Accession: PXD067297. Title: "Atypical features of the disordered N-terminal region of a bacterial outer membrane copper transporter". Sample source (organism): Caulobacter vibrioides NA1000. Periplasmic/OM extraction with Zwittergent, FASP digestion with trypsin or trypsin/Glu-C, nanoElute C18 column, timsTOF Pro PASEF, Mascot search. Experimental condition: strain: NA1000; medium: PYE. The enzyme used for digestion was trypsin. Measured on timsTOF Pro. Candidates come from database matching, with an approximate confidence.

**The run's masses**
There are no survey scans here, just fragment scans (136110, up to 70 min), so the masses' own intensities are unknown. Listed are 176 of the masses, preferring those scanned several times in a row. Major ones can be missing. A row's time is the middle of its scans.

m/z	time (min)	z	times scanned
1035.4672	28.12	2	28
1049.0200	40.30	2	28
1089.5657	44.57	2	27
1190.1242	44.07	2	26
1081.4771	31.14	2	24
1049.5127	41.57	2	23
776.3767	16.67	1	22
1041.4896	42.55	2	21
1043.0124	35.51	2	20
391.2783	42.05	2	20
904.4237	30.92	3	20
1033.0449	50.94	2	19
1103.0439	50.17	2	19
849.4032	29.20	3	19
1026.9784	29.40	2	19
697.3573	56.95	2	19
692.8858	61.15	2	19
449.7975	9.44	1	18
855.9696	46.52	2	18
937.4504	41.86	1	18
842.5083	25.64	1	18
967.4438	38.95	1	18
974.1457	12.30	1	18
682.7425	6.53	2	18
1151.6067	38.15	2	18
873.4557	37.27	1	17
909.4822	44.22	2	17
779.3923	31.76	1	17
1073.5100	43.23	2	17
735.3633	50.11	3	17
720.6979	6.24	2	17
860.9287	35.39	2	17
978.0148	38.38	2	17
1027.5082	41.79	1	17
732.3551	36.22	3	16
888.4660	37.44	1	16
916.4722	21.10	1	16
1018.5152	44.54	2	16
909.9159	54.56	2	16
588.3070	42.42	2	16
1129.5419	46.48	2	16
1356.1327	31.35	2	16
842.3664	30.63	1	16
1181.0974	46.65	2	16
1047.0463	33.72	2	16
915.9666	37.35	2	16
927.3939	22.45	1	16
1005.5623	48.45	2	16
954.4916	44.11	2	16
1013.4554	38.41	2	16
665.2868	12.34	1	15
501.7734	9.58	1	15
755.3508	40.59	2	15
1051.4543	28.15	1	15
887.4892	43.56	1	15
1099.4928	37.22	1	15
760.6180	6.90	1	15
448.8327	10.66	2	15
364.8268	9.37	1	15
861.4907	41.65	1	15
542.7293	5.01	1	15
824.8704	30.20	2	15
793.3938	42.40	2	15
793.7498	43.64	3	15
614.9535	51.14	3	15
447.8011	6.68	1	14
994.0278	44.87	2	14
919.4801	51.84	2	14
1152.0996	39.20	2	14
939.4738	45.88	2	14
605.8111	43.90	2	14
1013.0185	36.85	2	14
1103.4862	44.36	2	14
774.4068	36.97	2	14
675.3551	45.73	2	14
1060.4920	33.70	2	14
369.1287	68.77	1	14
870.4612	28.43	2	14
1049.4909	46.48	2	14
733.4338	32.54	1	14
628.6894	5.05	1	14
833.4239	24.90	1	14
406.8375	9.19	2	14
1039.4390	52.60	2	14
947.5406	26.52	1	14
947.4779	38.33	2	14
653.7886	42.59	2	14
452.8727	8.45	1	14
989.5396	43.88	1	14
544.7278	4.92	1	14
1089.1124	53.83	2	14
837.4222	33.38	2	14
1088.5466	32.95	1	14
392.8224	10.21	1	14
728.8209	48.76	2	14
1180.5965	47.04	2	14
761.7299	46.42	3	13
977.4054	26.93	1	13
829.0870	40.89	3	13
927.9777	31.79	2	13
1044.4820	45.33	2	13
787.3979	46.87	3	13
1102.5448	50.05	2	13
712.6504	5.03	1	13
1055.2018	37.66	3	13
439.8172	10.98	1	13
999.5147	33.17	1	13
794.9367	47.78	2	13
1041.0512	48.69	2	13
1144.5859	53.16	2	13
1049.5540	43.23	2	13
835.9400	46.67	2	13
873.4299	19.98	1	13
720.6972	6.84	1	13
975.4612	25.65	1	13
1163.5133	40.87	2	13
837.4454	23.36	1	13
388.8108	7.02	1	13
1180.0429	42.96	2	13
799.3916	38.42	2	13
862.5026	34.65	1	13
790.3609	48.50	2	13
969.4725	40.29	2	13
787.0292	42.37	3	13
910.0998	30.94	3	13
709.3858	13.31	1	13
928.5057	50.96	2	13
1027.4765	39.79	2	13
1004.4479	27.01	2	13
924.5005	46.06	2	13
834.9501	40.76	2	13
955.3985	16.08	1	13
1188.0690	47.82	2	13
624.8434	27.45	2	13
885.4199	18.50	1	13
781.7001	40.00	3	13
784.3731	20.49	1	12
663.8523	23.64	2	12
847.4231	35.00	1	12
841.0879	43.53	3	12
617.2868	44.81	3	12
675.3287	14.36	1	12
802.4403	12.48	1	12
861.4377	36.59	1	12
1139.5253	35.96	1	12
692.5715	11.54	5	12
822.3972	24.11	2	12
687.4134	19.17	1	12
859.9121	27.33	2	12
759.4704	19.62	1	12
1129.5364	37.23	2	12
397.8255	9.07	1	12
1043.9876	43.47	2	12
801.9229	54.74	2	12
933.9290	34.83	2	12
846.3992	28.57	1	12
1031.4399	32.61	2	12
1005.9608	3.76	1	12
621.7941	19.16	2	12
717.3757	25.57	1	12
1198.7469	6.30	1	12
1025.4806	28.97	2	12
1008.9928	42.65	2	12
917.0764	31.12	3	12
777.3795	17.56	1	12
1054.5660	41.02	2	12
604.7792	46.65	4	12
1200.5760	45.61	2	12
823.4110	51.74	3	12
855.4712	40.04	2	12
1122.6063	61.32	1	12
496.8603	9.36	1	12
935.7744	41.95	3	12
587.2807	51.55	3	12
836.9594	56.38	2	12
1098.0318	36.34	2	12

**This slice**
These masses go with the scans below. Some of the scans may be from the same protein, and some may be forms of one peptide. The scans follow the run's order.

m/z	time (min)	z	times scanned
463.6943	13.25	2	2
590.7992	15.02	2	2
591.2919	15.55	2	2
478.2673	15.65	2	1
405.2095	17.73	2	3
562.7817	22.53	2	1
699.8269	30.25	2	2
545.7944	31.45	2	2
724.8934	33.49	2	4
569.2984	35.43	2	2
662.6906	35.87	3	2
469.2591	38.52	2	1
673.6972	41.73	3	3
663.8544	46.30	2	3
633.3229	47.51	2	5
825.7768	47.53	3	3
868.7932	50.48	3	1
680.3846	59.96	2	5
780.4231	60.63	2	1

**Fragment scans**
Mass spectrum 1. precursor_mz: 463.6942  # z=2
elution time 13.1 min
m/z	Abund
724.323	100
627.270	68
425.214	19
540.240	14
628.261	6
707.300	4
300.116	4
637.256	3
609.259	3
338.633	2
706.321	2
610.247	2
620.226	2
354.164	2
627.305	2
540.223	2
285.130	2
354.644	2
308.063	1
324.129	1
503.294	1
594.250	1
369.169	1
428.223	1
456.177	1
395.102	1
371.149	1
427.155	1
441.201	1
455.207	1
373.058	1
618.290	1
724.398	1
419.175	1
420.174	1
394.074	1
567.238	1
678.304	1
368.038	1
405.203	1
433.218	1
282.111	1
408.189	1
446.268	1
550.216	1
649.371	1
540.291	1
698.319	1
What each peak is: 425.214 [y3]; 540.240 [y4]; 627.270 [y5]; 724.323 [y6]; 420.174 [y7++]; 300.116 [b3]; 408.189 [y3-NH3]; 609.259 [y5-H2O]; 610.247 [y5-NH3]; 706.321 [y6-H2O]; 707.300 [y6-NH3]; 282.111 [b3-H2O]; 550.216 [int PSDYS]
Ranked matches:
1. SDPSDYSR, 99%
Source protein: Tryptophan--tRNA ligase (trpS, Q9AC05)

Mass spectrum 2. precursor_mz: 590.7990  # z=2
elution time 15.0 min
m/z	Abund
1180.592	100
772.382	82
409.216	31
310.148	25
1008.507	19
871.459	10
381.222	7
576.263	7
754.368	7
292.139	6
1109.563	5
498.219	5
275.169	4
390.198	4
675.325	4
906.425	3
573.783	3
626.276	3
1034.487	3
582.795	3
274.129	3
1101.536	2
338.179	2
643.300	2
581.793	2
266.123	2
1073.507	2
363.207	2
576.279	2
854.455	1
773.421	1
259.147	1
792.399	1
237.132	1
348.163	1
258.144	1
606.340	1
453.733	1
What each peak is: 275.169 [y2]; 390.198 [y3]; 576.263 [y5]; 675.325 [y6]; 772.382 [y7]; 871.459 [y8]; 1008.507 [y9]; 1109.563 [y10]; 310.148 [b3]; 409.216 [b4]; 906.425 [b9]; 1034.487 [b10]; 258.144 [y2-NH3]; 754.368 [y7-H2O]; 292.139 [b3-H2O]; 381.222 [a4]; 581.793 [p-H2O++]; 1180.592 [p]; 237.132 [int HV]; 338.179 [int THV]; 498.219 [int PVGED]; 626.276 [int PVGEDQ]
Ranked matches:
1. ATHVPVGEDQK, 99%
Source protein: Tryptophan--tRNA ligase (trpS, Q9AC05)

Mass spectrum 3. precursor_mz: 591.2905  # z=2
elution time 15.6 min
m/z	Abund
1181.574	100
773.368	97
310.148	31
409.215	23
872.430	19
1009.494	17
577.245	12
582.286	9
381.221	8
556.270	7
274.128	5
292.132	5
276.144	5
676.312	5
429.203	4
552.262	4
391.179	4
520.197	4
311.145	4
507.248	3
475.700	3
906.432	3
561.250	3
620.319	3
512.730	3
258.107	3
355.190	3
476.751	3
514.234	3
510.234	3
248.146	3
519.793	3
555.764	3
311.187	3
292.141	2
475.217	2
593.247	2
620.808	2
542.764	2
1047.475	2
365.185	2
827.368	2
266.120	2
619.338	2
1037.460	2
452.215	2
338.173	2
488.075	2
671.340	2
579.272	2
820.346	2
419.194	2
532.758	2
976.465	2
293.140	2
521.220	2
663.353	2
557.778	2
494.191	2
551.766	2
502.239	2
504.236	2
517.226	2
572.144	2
Compared with scan 2, this peptide measures about 0.98 Da heavier. The peaks in common include that scan's b3, b4 and b9. Shifted by that mass: that scan's y3 to 391.179, y5 to 577.245, y6 to 676.312, y7 to 773.368, y8 to 872.430.
What each peak is: 391.179 [y3]; 577.245 [y5]; 676.312 [y6]; 773.368 [y7]; 872.430 [y8]; 1009.494 [y9]; 555.764 [y10++]; 310.148 [b3]; 409.215 [b4]; 906.432 [b9]; 292.141 [b3-H2O]; 381.221 [a4]; 582.286 [p-H2O++]; 1181.574 [p]
Ranked matches:
1. ATHVPVGEDQ(deam)K, 98%
Source protein: Tryptophan--tRNA ligase (trpS, Q9AC05)

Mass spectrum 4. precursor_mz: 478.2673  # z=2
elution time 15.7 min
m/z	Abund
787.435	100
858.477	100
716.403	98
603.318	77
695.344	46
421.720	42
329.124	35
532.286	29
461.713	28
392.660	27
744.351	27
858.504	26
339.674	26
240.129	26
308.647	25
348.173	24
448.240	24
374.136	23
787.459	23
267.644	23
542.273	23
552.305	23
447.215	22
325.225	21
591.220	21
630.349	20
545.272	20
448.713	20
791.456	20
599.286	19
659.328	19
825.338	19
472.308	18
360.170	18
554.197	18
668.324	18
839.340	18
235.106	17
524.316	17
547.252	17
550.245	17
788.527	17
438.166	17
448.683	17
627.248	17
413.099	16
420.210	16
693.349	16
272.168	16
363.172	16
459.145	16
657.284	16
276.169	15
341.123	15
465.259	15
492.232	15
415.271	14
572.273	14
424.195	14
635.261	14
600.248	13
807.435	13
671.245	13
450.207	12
What each peak is: 276.169 [y2]; 532.286 [y4]; 603.318 [y5]; 716.403 [y6]; 787.435 [y7]; 858.477 [y8]; 552.305 [b6]; 524.316 [a6]
Ranked matches:
1. PAALAQQTR, 99%
Source protein: Tryptophan--tRNA ligase (trpS, Q9AC05)

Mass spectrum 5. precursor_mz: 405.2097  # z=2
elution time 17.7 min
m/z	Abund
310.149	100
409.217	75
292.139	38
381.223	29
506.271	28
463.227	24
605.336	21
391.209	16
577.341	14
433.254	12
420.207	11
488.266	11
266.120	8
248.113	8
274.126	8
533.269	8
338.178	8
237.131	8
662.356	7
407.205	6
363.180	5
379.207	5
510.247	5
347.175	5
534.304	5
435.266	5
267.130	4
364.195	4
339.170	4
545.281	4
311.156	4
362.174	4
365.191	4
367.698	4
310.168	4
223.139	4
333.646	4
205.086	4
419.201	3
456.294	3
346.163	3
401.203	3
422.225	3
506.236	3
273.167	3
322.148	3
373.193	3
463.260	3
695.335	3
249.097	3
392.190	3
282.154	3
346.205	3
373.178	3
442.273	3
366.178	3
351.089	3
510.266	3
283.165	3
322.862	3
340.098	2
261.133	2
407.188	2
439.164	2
Against scan 2, this peptide measures about 371.18 Da lighter. Recurring here: that scan's b3 and b4. Moved by the same mass: that scan's y7 to 401.203 (y4 here).
What each peak is: 401.203 [y4]; 310.149 [b3]; 409.217 [b4]; 506.271 [b5]; 605.336 [b6]; 662.356 [b7]; 292.139 [b3-H2O]; 391.209 [b4-H2O]; 282.154 [a3]; 381.223 [a4]; 577.341 [a6]; 237.131 [int HV]; 338.178 [int THV]; 433.254 [int HVPV]
Ranked matches:
1. ATHVPVGE, 95%
Source protein: Tryptophan--tRNA ligase (trpS, Q9AC05)

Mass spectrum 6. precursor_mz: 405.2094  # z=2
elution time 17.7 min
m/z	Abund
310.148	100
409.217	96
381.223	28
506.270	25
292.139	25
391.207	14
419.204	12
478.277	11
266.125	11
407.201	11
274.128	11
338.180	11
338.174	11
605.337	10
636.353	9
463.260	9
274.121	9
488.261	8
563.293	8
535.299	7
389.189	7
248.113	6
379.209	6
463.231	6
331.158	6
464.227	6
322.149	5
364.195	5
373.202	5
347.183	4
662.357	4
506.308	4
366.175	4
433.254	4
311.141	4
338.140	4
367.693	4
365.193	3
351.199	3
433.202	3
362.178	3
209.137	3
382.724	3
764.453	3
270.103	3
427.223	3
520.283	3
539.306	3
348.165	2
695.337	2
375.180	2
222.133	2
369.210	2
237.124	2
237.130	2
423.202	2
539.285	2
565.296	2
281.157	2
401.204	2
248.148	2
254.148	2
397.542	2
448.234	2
The same precursor as scan 5 and at about the same time. Shared peaks include that scan's b3, b4, b5, b6, b7 and y4.
What each peak is: 401.204 [y4]; 310.148 [b3]; 409.217 [b4]; 506.270 [b5]; 605.337 [b6]; 662.357 [b7]; 292.139 [b3-H2O]; 391.207 [b4-H2O]; 488.261 [b5-H2O]; 381.223 [a4]; 478.277 [a5]; 254.148 [int PVG]; 338.180 [int THV]; 433.254 [int HVPV]
Ranked matches:
1. ATHVPVGE, 95%
Source protein: Tryptophan--tRNA ligase (trpS, Q9AC05)

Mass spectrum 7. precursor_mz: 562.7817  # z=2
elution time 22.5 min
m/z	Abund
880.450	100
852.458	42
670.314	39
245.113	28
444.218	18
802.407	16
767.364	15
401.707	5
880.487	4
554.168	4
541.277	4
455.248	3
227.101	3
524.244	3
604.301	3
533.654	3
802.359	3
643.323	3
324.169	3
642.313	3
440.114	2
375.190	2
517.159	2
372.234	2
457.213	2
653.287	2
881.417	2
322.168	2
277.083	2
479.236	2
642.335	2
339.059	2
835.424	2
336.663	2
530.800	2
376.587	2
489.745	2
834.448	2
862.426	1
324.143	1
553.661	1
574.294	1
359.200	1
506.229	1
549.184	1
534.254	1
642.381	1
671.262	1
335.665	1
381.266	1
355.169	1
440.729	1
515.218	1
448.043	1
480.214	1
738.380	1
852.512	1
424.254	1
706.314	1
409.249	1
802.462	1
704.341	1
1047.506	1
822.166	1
What each peak is: 245.113 [y2]; 455.248 [y4]; 444.218 [b4]; 541.277 [b5]; 670.314 [b6]; 335.665 [b6++]; 767.364 [b7]; 880.450 [b8]; 440.729 [b8++]; 227.101 [y2-H2O]; 524.244 [b5-NH3]; 653.287 [b6-NH3]; 862.426 [b8-H2O]; 852.458 [a8]
Ranked matches:
1. ARTDPEPLPE, 98%
Source protein: Tryptophan--tRNA ligase (trpS, Q9AC05)

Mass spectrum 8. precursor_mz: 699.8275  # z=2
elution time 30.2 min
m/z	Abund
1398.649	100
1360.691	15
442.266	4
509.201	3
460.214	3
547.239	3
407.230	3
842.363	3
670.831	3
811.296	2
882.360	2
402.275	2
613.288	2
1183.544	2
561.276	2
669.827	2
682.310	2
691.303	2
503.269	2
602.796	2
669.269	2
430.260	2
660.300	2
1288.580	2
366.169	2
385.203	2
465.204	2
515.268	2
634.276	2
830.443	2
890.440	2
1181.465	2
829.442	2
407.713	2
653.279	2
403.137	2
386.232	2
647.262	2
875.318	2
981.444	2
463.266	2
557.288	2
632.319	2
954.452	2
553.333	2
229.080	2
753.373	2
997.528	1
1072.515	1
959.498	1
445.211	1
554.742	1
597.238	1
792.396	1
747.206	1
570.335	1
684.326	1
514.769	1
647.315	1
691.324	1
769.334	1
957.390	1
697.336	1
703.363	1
What each peak is: no ion series assigned
Ranked matches: none found

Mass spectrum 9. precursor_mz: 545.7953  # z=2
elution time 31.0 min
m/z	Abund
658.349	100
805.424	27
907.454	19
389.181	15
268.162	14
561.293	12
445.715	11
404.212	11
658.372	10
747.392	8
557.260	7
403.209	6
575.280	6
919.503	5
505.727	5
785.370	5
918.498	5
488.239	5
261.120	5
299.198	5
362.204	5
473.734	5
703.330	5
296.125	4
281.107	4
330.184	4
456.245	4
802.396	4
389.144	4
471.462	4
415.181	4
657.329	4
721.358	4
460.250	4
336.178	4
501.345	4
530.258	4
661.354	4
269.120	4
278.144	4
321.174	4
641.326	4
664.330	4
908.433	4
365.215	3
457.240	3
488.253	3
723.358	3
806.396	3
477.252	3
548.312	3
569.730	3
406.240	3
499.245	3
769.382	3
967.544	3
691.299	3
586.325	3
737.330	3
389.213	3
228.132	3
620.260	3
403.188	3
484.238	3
What each peak is: 561.293 [y5]; 658.349 [y6]; 805.424 [y7]; 403.209 [y7++]; 918.498 [y8]; 268.162 [b3-H2O]; 641.326 [b6-H2O]; 362.204 [int TIF]; 484.238 [int PQ(deam)SAV]; 919.503 [y8 iso1]
Ranked matches:
1. ATIFPQ(deam)SAVR, 55%
Source protein: Tryptophan--tRNA ligase (trpS, Q9AC05), if the peptide is right

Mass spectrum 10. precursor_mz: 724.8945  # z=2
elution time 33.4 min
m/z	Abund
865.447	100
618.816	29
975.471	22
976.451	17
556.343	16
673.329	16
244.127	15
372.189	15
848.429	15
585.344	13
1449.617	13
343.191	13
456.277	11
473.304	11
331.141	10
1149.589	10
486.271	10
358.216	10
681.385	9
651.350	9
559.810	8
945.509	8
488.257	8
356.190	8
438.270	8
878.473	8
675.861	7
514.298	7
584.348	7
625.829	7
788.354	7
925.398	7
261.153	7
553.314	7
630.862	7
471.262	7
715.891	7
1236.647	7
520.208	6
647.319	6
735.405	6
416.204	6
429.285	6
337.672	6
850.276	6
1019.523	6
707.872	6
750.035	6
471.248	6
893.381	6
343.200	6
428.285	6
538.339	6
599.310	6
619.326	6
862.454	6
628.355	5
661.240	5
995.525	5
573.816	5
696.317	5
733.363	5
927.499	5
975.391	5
What each peak is: 553.314 [y5]; 865.447 [y9]; 1149.589 [y12]; 1236.647 [y13]; 618.816 [y13++]; 456.277 [b5]; 584.348 [b6]; 681.385 [b7]; 573.816 [b12++]; 848.429 [y9-NH3]; 488.257 [y10-H2O++]; 438.270 [b5-H2O]; 878.473 [b10-H2O]; 428.285 [a5]; 556.343 [a6]; 715.891 [p-H2O++]; 244.127 [int SGV]
Ranked matches:
1. VLSGVQPSGALHLGN, 99%
Source protein: Tryptophan--tRNA ligase (trpS, Q9AC05)

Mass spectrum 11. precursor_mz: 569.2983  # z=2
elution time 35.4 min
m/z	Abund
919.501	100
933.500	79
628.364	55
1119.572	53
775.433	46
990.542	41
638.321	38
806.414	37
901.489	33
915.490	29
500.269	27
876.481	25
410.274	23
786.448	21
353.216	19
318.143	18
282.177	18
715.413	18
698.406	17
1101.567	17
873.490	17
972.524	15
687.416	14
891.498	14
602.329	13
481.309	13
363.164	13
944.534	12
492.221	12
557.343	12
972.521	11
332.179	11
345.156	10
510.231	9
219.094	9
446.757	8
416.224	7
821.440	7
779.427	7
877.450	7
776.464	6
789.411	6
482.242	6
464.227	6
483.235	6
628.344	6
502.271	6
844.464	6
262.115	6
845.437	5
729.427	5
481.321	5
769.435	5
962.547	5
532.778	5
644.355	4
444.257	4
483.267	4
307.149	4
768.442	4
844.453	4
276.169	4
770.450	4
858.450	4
What each peak is: 219.094 [y2]; 332.179 [y3]; 500.269 [y5]; 628.364 [y6]; 775.433 [y7]; 876.481 [y8]; 933.500 [y9]; 262.115 [b3]; 363.164 [b4]; 510.231 [b5]; 638.321 [b6]; 806.414 [b8]; 919.501 [b9]; 990.542 [b10]; 915.490 [y9-H2O]; 345.156 [b4-H2O]; 492.221 [b5-H2O]; 901.489 [b9-H2O]; 972.524 [b10-H2O]; 891.498 [a9]; 276.169 [int FK]; 353.216 [int PALA]; 410.274 [int KPAL]; 444.257 [int FKPA]
Ranked matches:
1. GFGTFKPALAE, 99%
Source protein: Tryptophan--tRNA ligase (trpS, Q9AC05)

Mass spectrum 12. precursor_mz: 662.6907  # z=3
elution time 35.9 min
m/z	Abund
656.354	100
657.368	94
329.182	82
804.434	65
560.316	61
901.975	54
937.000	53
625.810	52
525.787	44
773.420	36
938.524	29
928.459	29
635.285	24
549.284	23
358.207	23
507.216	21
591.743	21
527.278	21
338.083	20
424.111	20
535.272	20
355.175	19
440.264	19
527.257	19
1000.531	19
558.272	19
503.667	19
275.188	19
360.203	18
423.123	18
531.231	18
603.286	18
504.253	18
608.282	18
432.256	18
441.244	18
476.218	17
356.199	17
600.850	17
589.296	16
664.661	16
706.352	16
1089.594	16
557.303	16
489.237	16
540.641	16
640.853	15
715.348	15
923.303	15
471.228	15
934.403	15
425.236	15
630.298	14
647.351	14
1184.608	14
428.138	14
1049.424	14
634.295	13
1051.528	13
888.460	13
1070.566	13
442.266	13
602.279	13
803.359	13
What each peak is: 432.256 [y4]; 560.316 [y5]; 657.368 [y6]; 804.434 [y7]; 1089.594 [y10]; 937.000 [y18++]; 329.182 [b4]; 442.266 [b5]; 535.272 [b11++]; 1051.528 [b11-H2O]; 656.354 [b13-H2O++]
Ranked matches:
1. IASGLDPDKATIFPQSAVR, 99%
Source protein: Tryptophan--tRNA ligase (trpS, Q9AC05)

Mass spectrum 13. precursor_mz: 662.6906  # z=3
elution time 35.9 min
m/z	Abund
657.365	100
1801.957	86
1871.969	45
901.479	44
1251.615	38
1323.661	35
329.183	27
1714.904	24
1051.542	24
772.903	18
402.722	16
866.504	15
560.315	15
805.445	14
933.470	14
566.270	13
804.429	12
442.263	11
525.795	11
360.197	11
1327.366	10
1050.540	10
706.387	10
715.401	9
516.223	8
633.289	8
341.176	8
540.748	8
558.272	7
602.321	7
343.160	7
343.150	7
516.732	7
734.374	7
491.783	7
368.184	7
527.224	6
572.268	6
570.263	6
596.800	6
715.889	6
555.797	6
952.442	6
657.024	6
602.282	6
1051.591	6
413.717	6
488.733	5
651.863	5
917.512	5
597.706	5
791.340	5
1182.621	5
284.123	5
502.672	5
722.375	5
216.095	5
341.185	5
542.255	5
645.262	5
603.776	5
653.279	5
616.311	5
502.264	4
The same precursor as scan 12 and at about the same time. Recurring here: that scan's b4, b5, y5, y6 and y7.
What each peak is: 560.315 [y5]; 657.365 [y6]; 804.429 [y7]; 402.722 [y7++]; 917.512 [y8]; 715.401 [y13++]; 772.903 [y14++]; 1714.904 [y16]; 1801.957 [y17]; 901.479 [y17++]; 329.183 [b4]; 442.263 [b5]; 1182.621 [b12]; 706.387 [y13-H2O++]; 1051.542 [b11-H2O]; 657.024 [p-NH3+++]; 216.095 [int QS]
Ranked matches:
1. IASGLDPDKATIFPQSAVR, 99%
Source protein: Tryptophan--tRNA ligase (trpS, Q9AC05)

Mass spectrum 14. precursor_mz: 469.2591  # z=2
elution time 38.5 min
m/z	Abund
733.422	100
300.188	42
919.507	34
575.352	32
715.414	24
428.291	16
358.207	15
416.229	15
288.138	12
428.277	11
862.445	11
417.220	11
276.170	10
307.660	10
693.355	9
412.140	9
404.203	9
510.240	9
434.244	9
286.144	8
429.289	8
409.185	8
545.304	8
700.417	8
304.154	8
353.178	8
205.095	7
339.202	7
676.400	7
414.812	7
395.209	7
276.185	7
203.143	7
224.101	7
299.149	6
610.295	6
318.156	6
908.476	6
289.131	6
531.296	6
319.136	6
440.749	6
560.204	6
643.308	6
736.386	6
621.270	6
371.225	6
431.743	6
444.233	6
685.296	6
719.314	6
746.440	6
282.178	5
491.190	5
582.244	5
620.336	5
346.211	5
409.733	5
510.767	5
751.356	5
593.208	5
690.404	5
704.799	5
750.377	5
Compared with scan 11, this peptide measures about 200.08 Da lighter. Shared peaks include that scan's b5. Shifted by that mass: that scan's y5 to 300.188 (y3 here), y6 to 428.291 (y4 here), y7 to 575.352 (y5 here), y8 to 676.400 (y6 here), y9 to 733.422 (y7 here).
What each peak is: 203.143 [y2]; 300.188 [y3]; 428.291 [y4]; 575.352 [y5]; 676.400 [y6]; 733.422 [y7]; 440.749 [y8++]; 205.095 [b2]; 510.240 [b5]; 282.178 [y3-H2O]; 715.414 [y7-H2O]; 358.207 [y7-H2O++]; 431.743 [y8-H2O++]; 276.170 [int FK]
Ranked matches:
1. GFGTFKPAL, 99%
Source protein: Tryptophan--tRNA ligase (trpS, Q9AC05)

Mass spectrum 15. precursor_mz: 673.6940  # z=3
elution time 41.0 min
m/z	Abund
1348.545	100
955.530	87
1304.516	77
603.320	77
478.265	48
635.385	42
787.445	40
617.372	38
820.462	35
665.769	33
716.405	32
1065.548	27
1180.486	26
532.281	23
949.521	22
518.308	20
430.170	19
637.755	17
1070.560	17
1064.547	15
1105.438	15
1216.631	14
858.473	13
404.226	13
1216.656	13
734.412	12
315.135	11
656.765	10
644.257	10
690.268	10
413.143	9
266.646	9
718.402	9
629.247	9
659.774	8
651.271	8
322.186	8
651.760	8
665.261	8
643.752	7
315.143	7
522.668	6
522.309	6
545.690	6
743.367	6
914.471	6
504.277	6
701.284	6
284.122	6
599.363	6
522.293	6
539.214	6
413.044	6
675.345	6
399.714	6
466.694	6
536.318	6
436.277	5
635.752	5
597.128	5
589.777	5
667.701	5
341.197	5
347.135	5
Against scan 4, the neutral mass is about 1063.54 Da heavier. Shared peaks include that scan's y4, y5, y6, y7 and y8.
What each peak is: 404.226 [y3]; 532.281 [y4]; 266.646 [y4++]; 603.320 [y5]; 716.405 [y6]; 787.445 [y7]; 858.473 [y8]; 955.530 [y9]; 478.265 [y9++]; 1070.560 [y10]; 322.186 [b3]; 536.318 [b5]; 635.385 [b6]; 949.521 [b8]; 1064.547 [b9]; 518.308 [b5-H2O]; 617.372 [b6-H2O]; 914.471 [b17-NH3++]; 667.701 [p-H2O+++]; 284.122 [int DPA]; 315.143 [int WQ]; 430.170 [int WQD]
Ranked matches:
1. LHAITVWQDPAALAQQTR, 99%
Source protein: Tryptophan--tRNA ligase (trpS, Q9AC05)

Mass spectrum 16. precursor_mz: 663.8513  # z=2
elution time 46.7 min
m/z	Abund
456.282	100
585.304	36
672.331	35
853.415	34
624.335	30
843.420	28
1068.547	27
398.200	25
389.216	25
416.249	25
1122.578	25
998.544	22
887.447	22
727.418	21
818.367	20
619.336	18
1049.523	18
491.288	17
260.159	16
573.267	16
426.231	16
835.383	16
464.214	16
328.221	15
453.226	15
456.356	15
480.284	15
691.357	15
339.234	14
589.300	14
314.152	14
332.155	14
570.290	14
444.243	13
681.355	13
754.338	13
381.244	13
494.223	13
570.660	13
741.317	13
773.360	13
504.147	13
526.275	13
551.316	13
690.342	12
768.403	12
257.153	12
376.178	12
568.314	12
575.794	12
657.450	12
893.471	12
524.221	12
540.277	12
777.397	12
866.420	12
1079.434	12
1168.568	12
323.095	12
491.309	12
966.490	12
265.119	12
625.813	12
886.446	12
What each peak is: 260.159 [y2]; 456.282 [y4]; 619.336 [y5]; 444.243 [b5]; 866.420 [y7-NH3]; 426.231 [b5-H2O]; 589.300 [b6-H2O]; 690.342 [b7-H2O]; 853.415 [b8-H2O]; 1049.523 [b10-H2O]; 416.249 [a5]
Ranked matches:
1. SSVGLYTYPVLQ, 80%
Source protein: Tryptophan--tRNA ligase (trpS, Q9AC05), if the peptide is right

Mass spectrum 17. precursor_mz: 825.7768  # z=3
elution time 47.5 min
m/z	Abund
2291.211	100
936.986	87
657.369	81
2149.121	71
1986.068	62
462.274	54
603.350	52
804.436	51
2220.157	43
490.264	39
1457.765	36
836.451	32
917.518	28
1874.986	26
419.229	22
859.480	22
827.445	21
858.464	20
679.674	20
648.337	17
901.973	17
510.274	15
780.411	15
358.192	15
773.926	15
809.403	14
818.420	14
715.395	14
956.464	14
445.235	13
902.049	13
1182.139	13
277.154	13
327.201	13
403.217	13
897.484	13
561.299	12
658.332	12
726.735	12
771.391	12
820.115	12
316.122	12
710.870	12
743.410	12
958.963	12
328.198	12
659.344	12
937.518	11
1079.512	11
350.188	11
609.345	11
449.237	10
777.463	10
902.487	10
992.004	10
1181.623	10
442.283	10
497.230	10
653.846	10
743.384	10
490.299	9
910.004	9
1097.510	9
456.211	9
Relative to scan 12, the neutral mass is about 489.26 Da heavier. Shared peaks include that scan's y6, y7 and y18++.
What each peak is: 657.369 [y6]; 804.436 [y7]; 917.518 [y8]; 609.345 [y11++]; 715.395 [y13++]; 936.986 [y18++]; 1986.068 [y19]; 2149.121 [y20]; 2220.157 [y21]; 2291.211 [y22]; 1181.623 [y23++]; 327.201 [b4]; 490.264 [b5]; 603.350 [b6]; 1457.765 [b15]; 836.451 [b17++]; 328.198 [y3-NH3]; 743.410 [b8-H2O]; 771.391 [b16-NH3++]; 827.445 [b17-H2O++]; 462.274 [a5]; 820.115 [p-NH3+++]; 277.154 [int YI]; 419.229 [int AAYI]; 456.211 [int DPDK]
Ranked matches:
1. IAAAYIASGLDPDKATIFPQSAVR, 99%
Source protein: Tryptophan--tRNA ligase (trpS, Q9AC05)

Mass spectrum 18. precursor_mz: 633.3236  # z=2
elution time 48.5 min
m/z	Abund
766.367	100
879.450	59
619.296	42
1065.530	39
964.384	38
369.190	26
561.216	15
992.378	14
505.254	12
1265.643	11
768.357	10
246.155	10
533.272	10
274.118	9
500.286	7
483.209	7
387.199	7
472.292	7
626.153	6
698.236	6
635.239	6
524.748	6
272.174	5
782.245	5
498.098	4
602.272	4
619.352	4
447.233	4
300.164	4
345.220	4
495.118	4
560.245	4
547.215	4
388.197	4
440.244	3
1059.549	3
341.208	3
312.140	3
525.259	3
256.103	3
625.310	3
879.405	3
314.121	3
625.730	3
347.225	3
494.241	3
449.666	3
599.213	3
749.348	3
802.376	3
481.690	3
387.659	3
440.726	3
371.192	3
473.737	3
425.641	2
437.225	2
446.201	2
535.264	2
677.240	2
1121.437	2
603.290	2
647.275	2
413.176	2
What each peak is: 246.155 [y2]; 345.220 [y3]; 505.254 [y4]; 619.296 [y5]; 766.367 [y6]; 879.450 [y7]; 1065.530 [y8]; 533.272 [y8++]; 387.199 [b3]; 500.286 [b4]; 602.272 [y5-NH3]; 749.348 [y6-NH3]; 524.748 [y8-NH3++]; 369.190 [b3-H2O]; 472.292 [a4]; 1265.643 [p]; 274.118 [int SW]
Ranked matches:
1. LSWIFNC(cam)VAR, 99%
Source protein: Tryptophan--tRNA ligase (trpS, Q9AC05)

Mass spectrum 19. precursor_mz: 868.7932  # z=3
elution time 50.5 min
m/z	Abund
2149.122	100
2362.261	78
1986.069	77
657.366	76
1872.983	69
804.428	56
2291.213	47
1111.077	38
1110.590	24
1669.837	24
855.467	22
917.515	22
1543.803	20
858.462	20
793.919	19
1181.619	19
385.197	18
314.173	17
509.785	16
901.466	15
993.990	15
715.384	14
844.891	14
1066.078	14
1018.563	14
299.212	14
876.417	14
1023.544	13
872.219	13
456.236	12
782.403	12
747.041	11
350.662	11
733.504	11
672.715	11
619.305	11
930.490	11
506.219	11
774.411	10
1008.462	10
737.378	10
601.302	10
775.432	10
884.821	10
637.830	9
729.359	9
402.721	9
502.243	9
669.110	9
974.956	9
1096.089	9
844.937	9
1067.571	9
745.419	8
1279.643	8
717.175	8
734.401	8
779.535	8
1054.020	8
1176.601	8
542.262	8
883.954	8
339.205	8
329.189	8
Relative to scan 17, this peptide measures about 129.05 Da heavier. Shared peaks include that scan's y6, y7, y8, y13++, y19, y20, y22 and y23++. Shifted by that mass: scan 17's b5 to 619.305 (b6 here).
What each peak is: 657.366 [y6]; 329.189 [y6++]; 804.428 [y7]; 402.721 [y7++]; 917.515 [y8]; 1018.563 [y9]; 509.785 [y9++]; 715.384 [y13++]; 901.466 [y17++]; 1872.983 [y18]; 1986.069 [y19]; 2149.122 [y20]; 1110.590 [y21++]; 2291.213 [y22]; 2362.261 [y23]; 1181.619 [y23++]; 314.173 [b3]; 619.305 [b6]; 793.919 [b16++]; 1066.078 [y20-H2O++]; 601.302 [b6-H2O]; 1669.837 [b17-H2O]
Ranked matches:
1. EIAAAYIASGLDPDKATIFPQSAVR, 99%
Source protein: Tryptophan--tRNA ligase (trpS, Q9AC05)

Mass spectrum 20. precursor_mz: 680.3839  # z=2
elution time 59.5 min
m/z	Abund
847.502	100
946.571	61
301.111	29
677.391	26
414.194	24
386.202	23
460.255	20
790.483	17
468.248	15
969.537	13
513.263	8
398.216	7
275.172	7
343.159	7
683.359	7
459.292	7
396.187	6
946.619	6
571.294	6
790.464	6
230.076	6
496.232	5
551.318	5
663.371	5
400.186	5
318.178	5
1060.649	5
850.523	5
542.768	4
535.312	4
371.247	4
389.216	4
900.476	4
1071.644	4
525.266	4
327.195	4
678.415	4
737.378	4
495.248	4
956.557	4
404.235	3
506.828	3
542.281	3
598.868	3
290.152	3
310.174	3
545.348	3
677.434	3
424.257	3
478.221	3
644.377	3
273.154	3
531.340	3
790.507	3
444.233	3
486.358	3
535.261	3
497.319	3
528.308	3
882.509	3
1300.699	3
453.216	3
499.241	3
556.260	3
What each peak is: 275.172 [y3]; 459.292 [y5]; 677.391 [y7]; 790.483 [y8]; 847.502 [y9]; 424.257 [y9++]; 946.571 [y10]; 301.111 [b3]; 414.194 [b4]; 513.263 [b5]; 683.359 [b7]; 396.187 [b4-H2O]; 495.248 [b5-H2O]; 496.232 [b5-NH3]; 386.202 [a4]; 230.076 [int DN]; 290.152 [int FAA]; 318.178 [int GIF]; 343.159 [int DNL]; 389.216 [int GIFA]
Ranked matches:
1. ADNLVGIFAALAGK, 99%
Source protein: Tryptophan--tRNA ligase (trpS, Q9AC05)

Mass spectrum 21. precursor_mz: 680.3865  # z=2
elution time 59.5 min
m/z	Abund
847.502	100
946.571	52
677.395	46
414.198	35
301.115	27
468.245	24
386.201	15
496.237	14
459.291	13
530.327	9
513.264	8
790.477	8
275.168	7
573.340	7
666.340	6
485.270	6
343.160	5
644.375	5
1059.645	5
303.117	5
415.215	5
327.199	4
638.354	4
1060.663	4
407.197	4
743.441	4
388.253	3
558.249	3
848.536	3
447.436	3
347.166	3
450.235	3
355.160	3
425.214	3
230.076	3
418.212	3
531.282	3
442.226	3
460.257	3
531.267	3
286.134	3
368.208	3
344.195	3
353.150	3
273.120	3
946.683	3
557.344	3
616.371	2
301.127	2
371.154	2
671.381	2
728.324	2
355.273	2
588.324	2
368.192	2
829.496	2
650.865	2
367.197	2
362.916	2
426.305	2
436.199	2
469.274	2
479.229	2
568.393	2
The same precursor as scan 20 and at about the same time. Shared peaks include that scan's b4, b5, y3, y5, y7, y8, y9 and y10.
What each peak is: 275.168 [y3]; 388.253 [y4]; 459.291 [y5]; 530.327 [y6]; 677.395 [y7]; 790.477 [y8]; 847.502 [y9]; 946.571 [y10]; 1059.645 [y11]; 301.115 [b3]; 414.198 [b4]; 513.264 [b5]; 496.237 [b5-NH3]; 666.340 [b7-NH3]; 273.120 [a3]; 386.201 [a4]; 485.270 [a5]; 671.381 [p-H2O++]; 230.076 [int DN]; 327.199 [int NLV]; 343.160 [int DNL]; 442.226 [int DNLV]
Ranked matches:
1. ADNLVGIFAALAGK, 99%
Source protein: Tryptophan--tRNA ligase (trpS, Q9AC05)

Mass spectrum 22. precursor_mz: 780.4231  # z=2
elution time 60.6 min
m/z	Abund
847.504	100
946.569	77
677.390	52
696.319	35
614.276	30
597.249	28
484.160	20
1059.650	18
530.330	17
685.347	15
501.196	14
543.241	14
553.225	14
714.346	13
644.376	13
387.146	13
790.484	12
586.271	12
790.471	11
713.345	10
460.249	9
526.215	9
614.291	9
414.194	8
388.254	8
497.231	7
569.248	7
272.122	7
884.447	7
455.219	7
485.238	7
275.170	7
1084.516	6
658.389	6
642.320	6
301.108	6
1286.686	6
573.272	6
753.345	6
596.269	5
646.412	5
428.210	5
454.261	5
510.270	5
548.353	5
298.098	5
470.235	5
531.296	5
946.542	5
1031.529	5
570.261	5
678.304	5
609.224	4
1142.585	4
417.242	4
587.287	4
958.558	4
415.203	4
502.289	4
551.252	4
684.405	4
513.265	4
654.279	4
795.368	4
Relative to scan 21, this peptide measures about 200.07 Da heavier. Shared peaks include that scan's y3, y4, y6, y7, y8, y9, y10 and y11. Moved by the same mass: that scan's b3 to 501.196 (b5 here), b4 to 614.276 (b6 here), b5 to 713.345 (b7 here).
What each peak is: 275.170 [y3]; 388.254 [y4]; 530.330 [y6]; 677.390 [y7]; 790.484 [y8]; 847.504 [y9]; 946.569 [y10]; 1059.650 [y11]; 272.122 [b3]; 387.146 [b4]; 501.196 [b5]; 614.276 [b6]; 713.345 [b7]; 484.160 [b5-NH3]; 596.269 [b6-H2O]; 597.249 [b6-NH3]; 696.319 [b7-NH3]; 753.345 [b8-NH3]; 1084.516 [b11-NH3]; 685.347 [a7]; 414.194 [int ADNL]
Ranked matches:
1. AEADNLVGIFAALAGK, 99%
Source protein: Tryptophan--tRNA ligase (trpS, Q9AC05)

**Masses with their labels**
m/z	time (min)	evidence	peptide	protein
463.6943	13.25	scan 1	SDPSDYSR	trpS
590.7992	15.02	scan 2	ATHVPVGEDQK	trpS
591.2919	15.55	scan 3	ATHVPVGEDQ(deam)K	trpS
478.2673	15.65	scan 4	PAALAQQTR	trpS
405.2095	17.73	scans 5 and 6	ATHVPVGE	trpS
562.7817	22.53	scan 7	ARTDPEPLPE	trpS
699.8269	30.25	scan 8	no label	-
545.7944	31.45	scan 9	ATIFPQ(deam)SAVR (uncertain)	trpS, if the peptide is right
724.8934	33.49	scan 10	VLSGVQPSGALHLGN	trpS
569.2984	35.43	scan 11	GFGTFKPALAE	trpS
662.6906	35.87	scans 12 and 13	IASGLDPDKATIFPQSAVR	trpS
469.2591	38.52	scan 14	GFGTFKPAL	trpS
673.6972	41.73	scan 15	LHAITVWQDPAALAQQTR	trpS
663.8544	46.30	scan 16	SSVGLYTYPVLQ (uncertain)	trpS, if the peptide is right
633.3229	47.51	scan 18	LSWIFNC(cam)VAR	trpS
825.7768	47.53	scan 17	IAAAYIASGLDPDKATIFPQSAVR	trpS
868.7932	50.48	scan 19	EIAAAYIASGLDPDKATIFPQSAVR	trpS
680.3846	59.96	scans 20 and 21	ADNLVGIFAALAGK	trpS
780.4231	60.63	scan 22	AEADNLVGIFAALAGK	trpS

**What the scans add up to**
- Scans 1, 2, 3, 4, 5, 6, 7, 10, 11, 12, 13, 14, 15, 17, 18, 19, 20, 21 and 22: 15 peptides of Tryptophan--tRNA ligase (trpS, Q9AC05). These scans cover residues 15-29, 53-95, 100-109, 150-160, 210-217, 234-243, 252-267 and 280-290 of its 344 residues. Scans 9 and 16 may belong here too.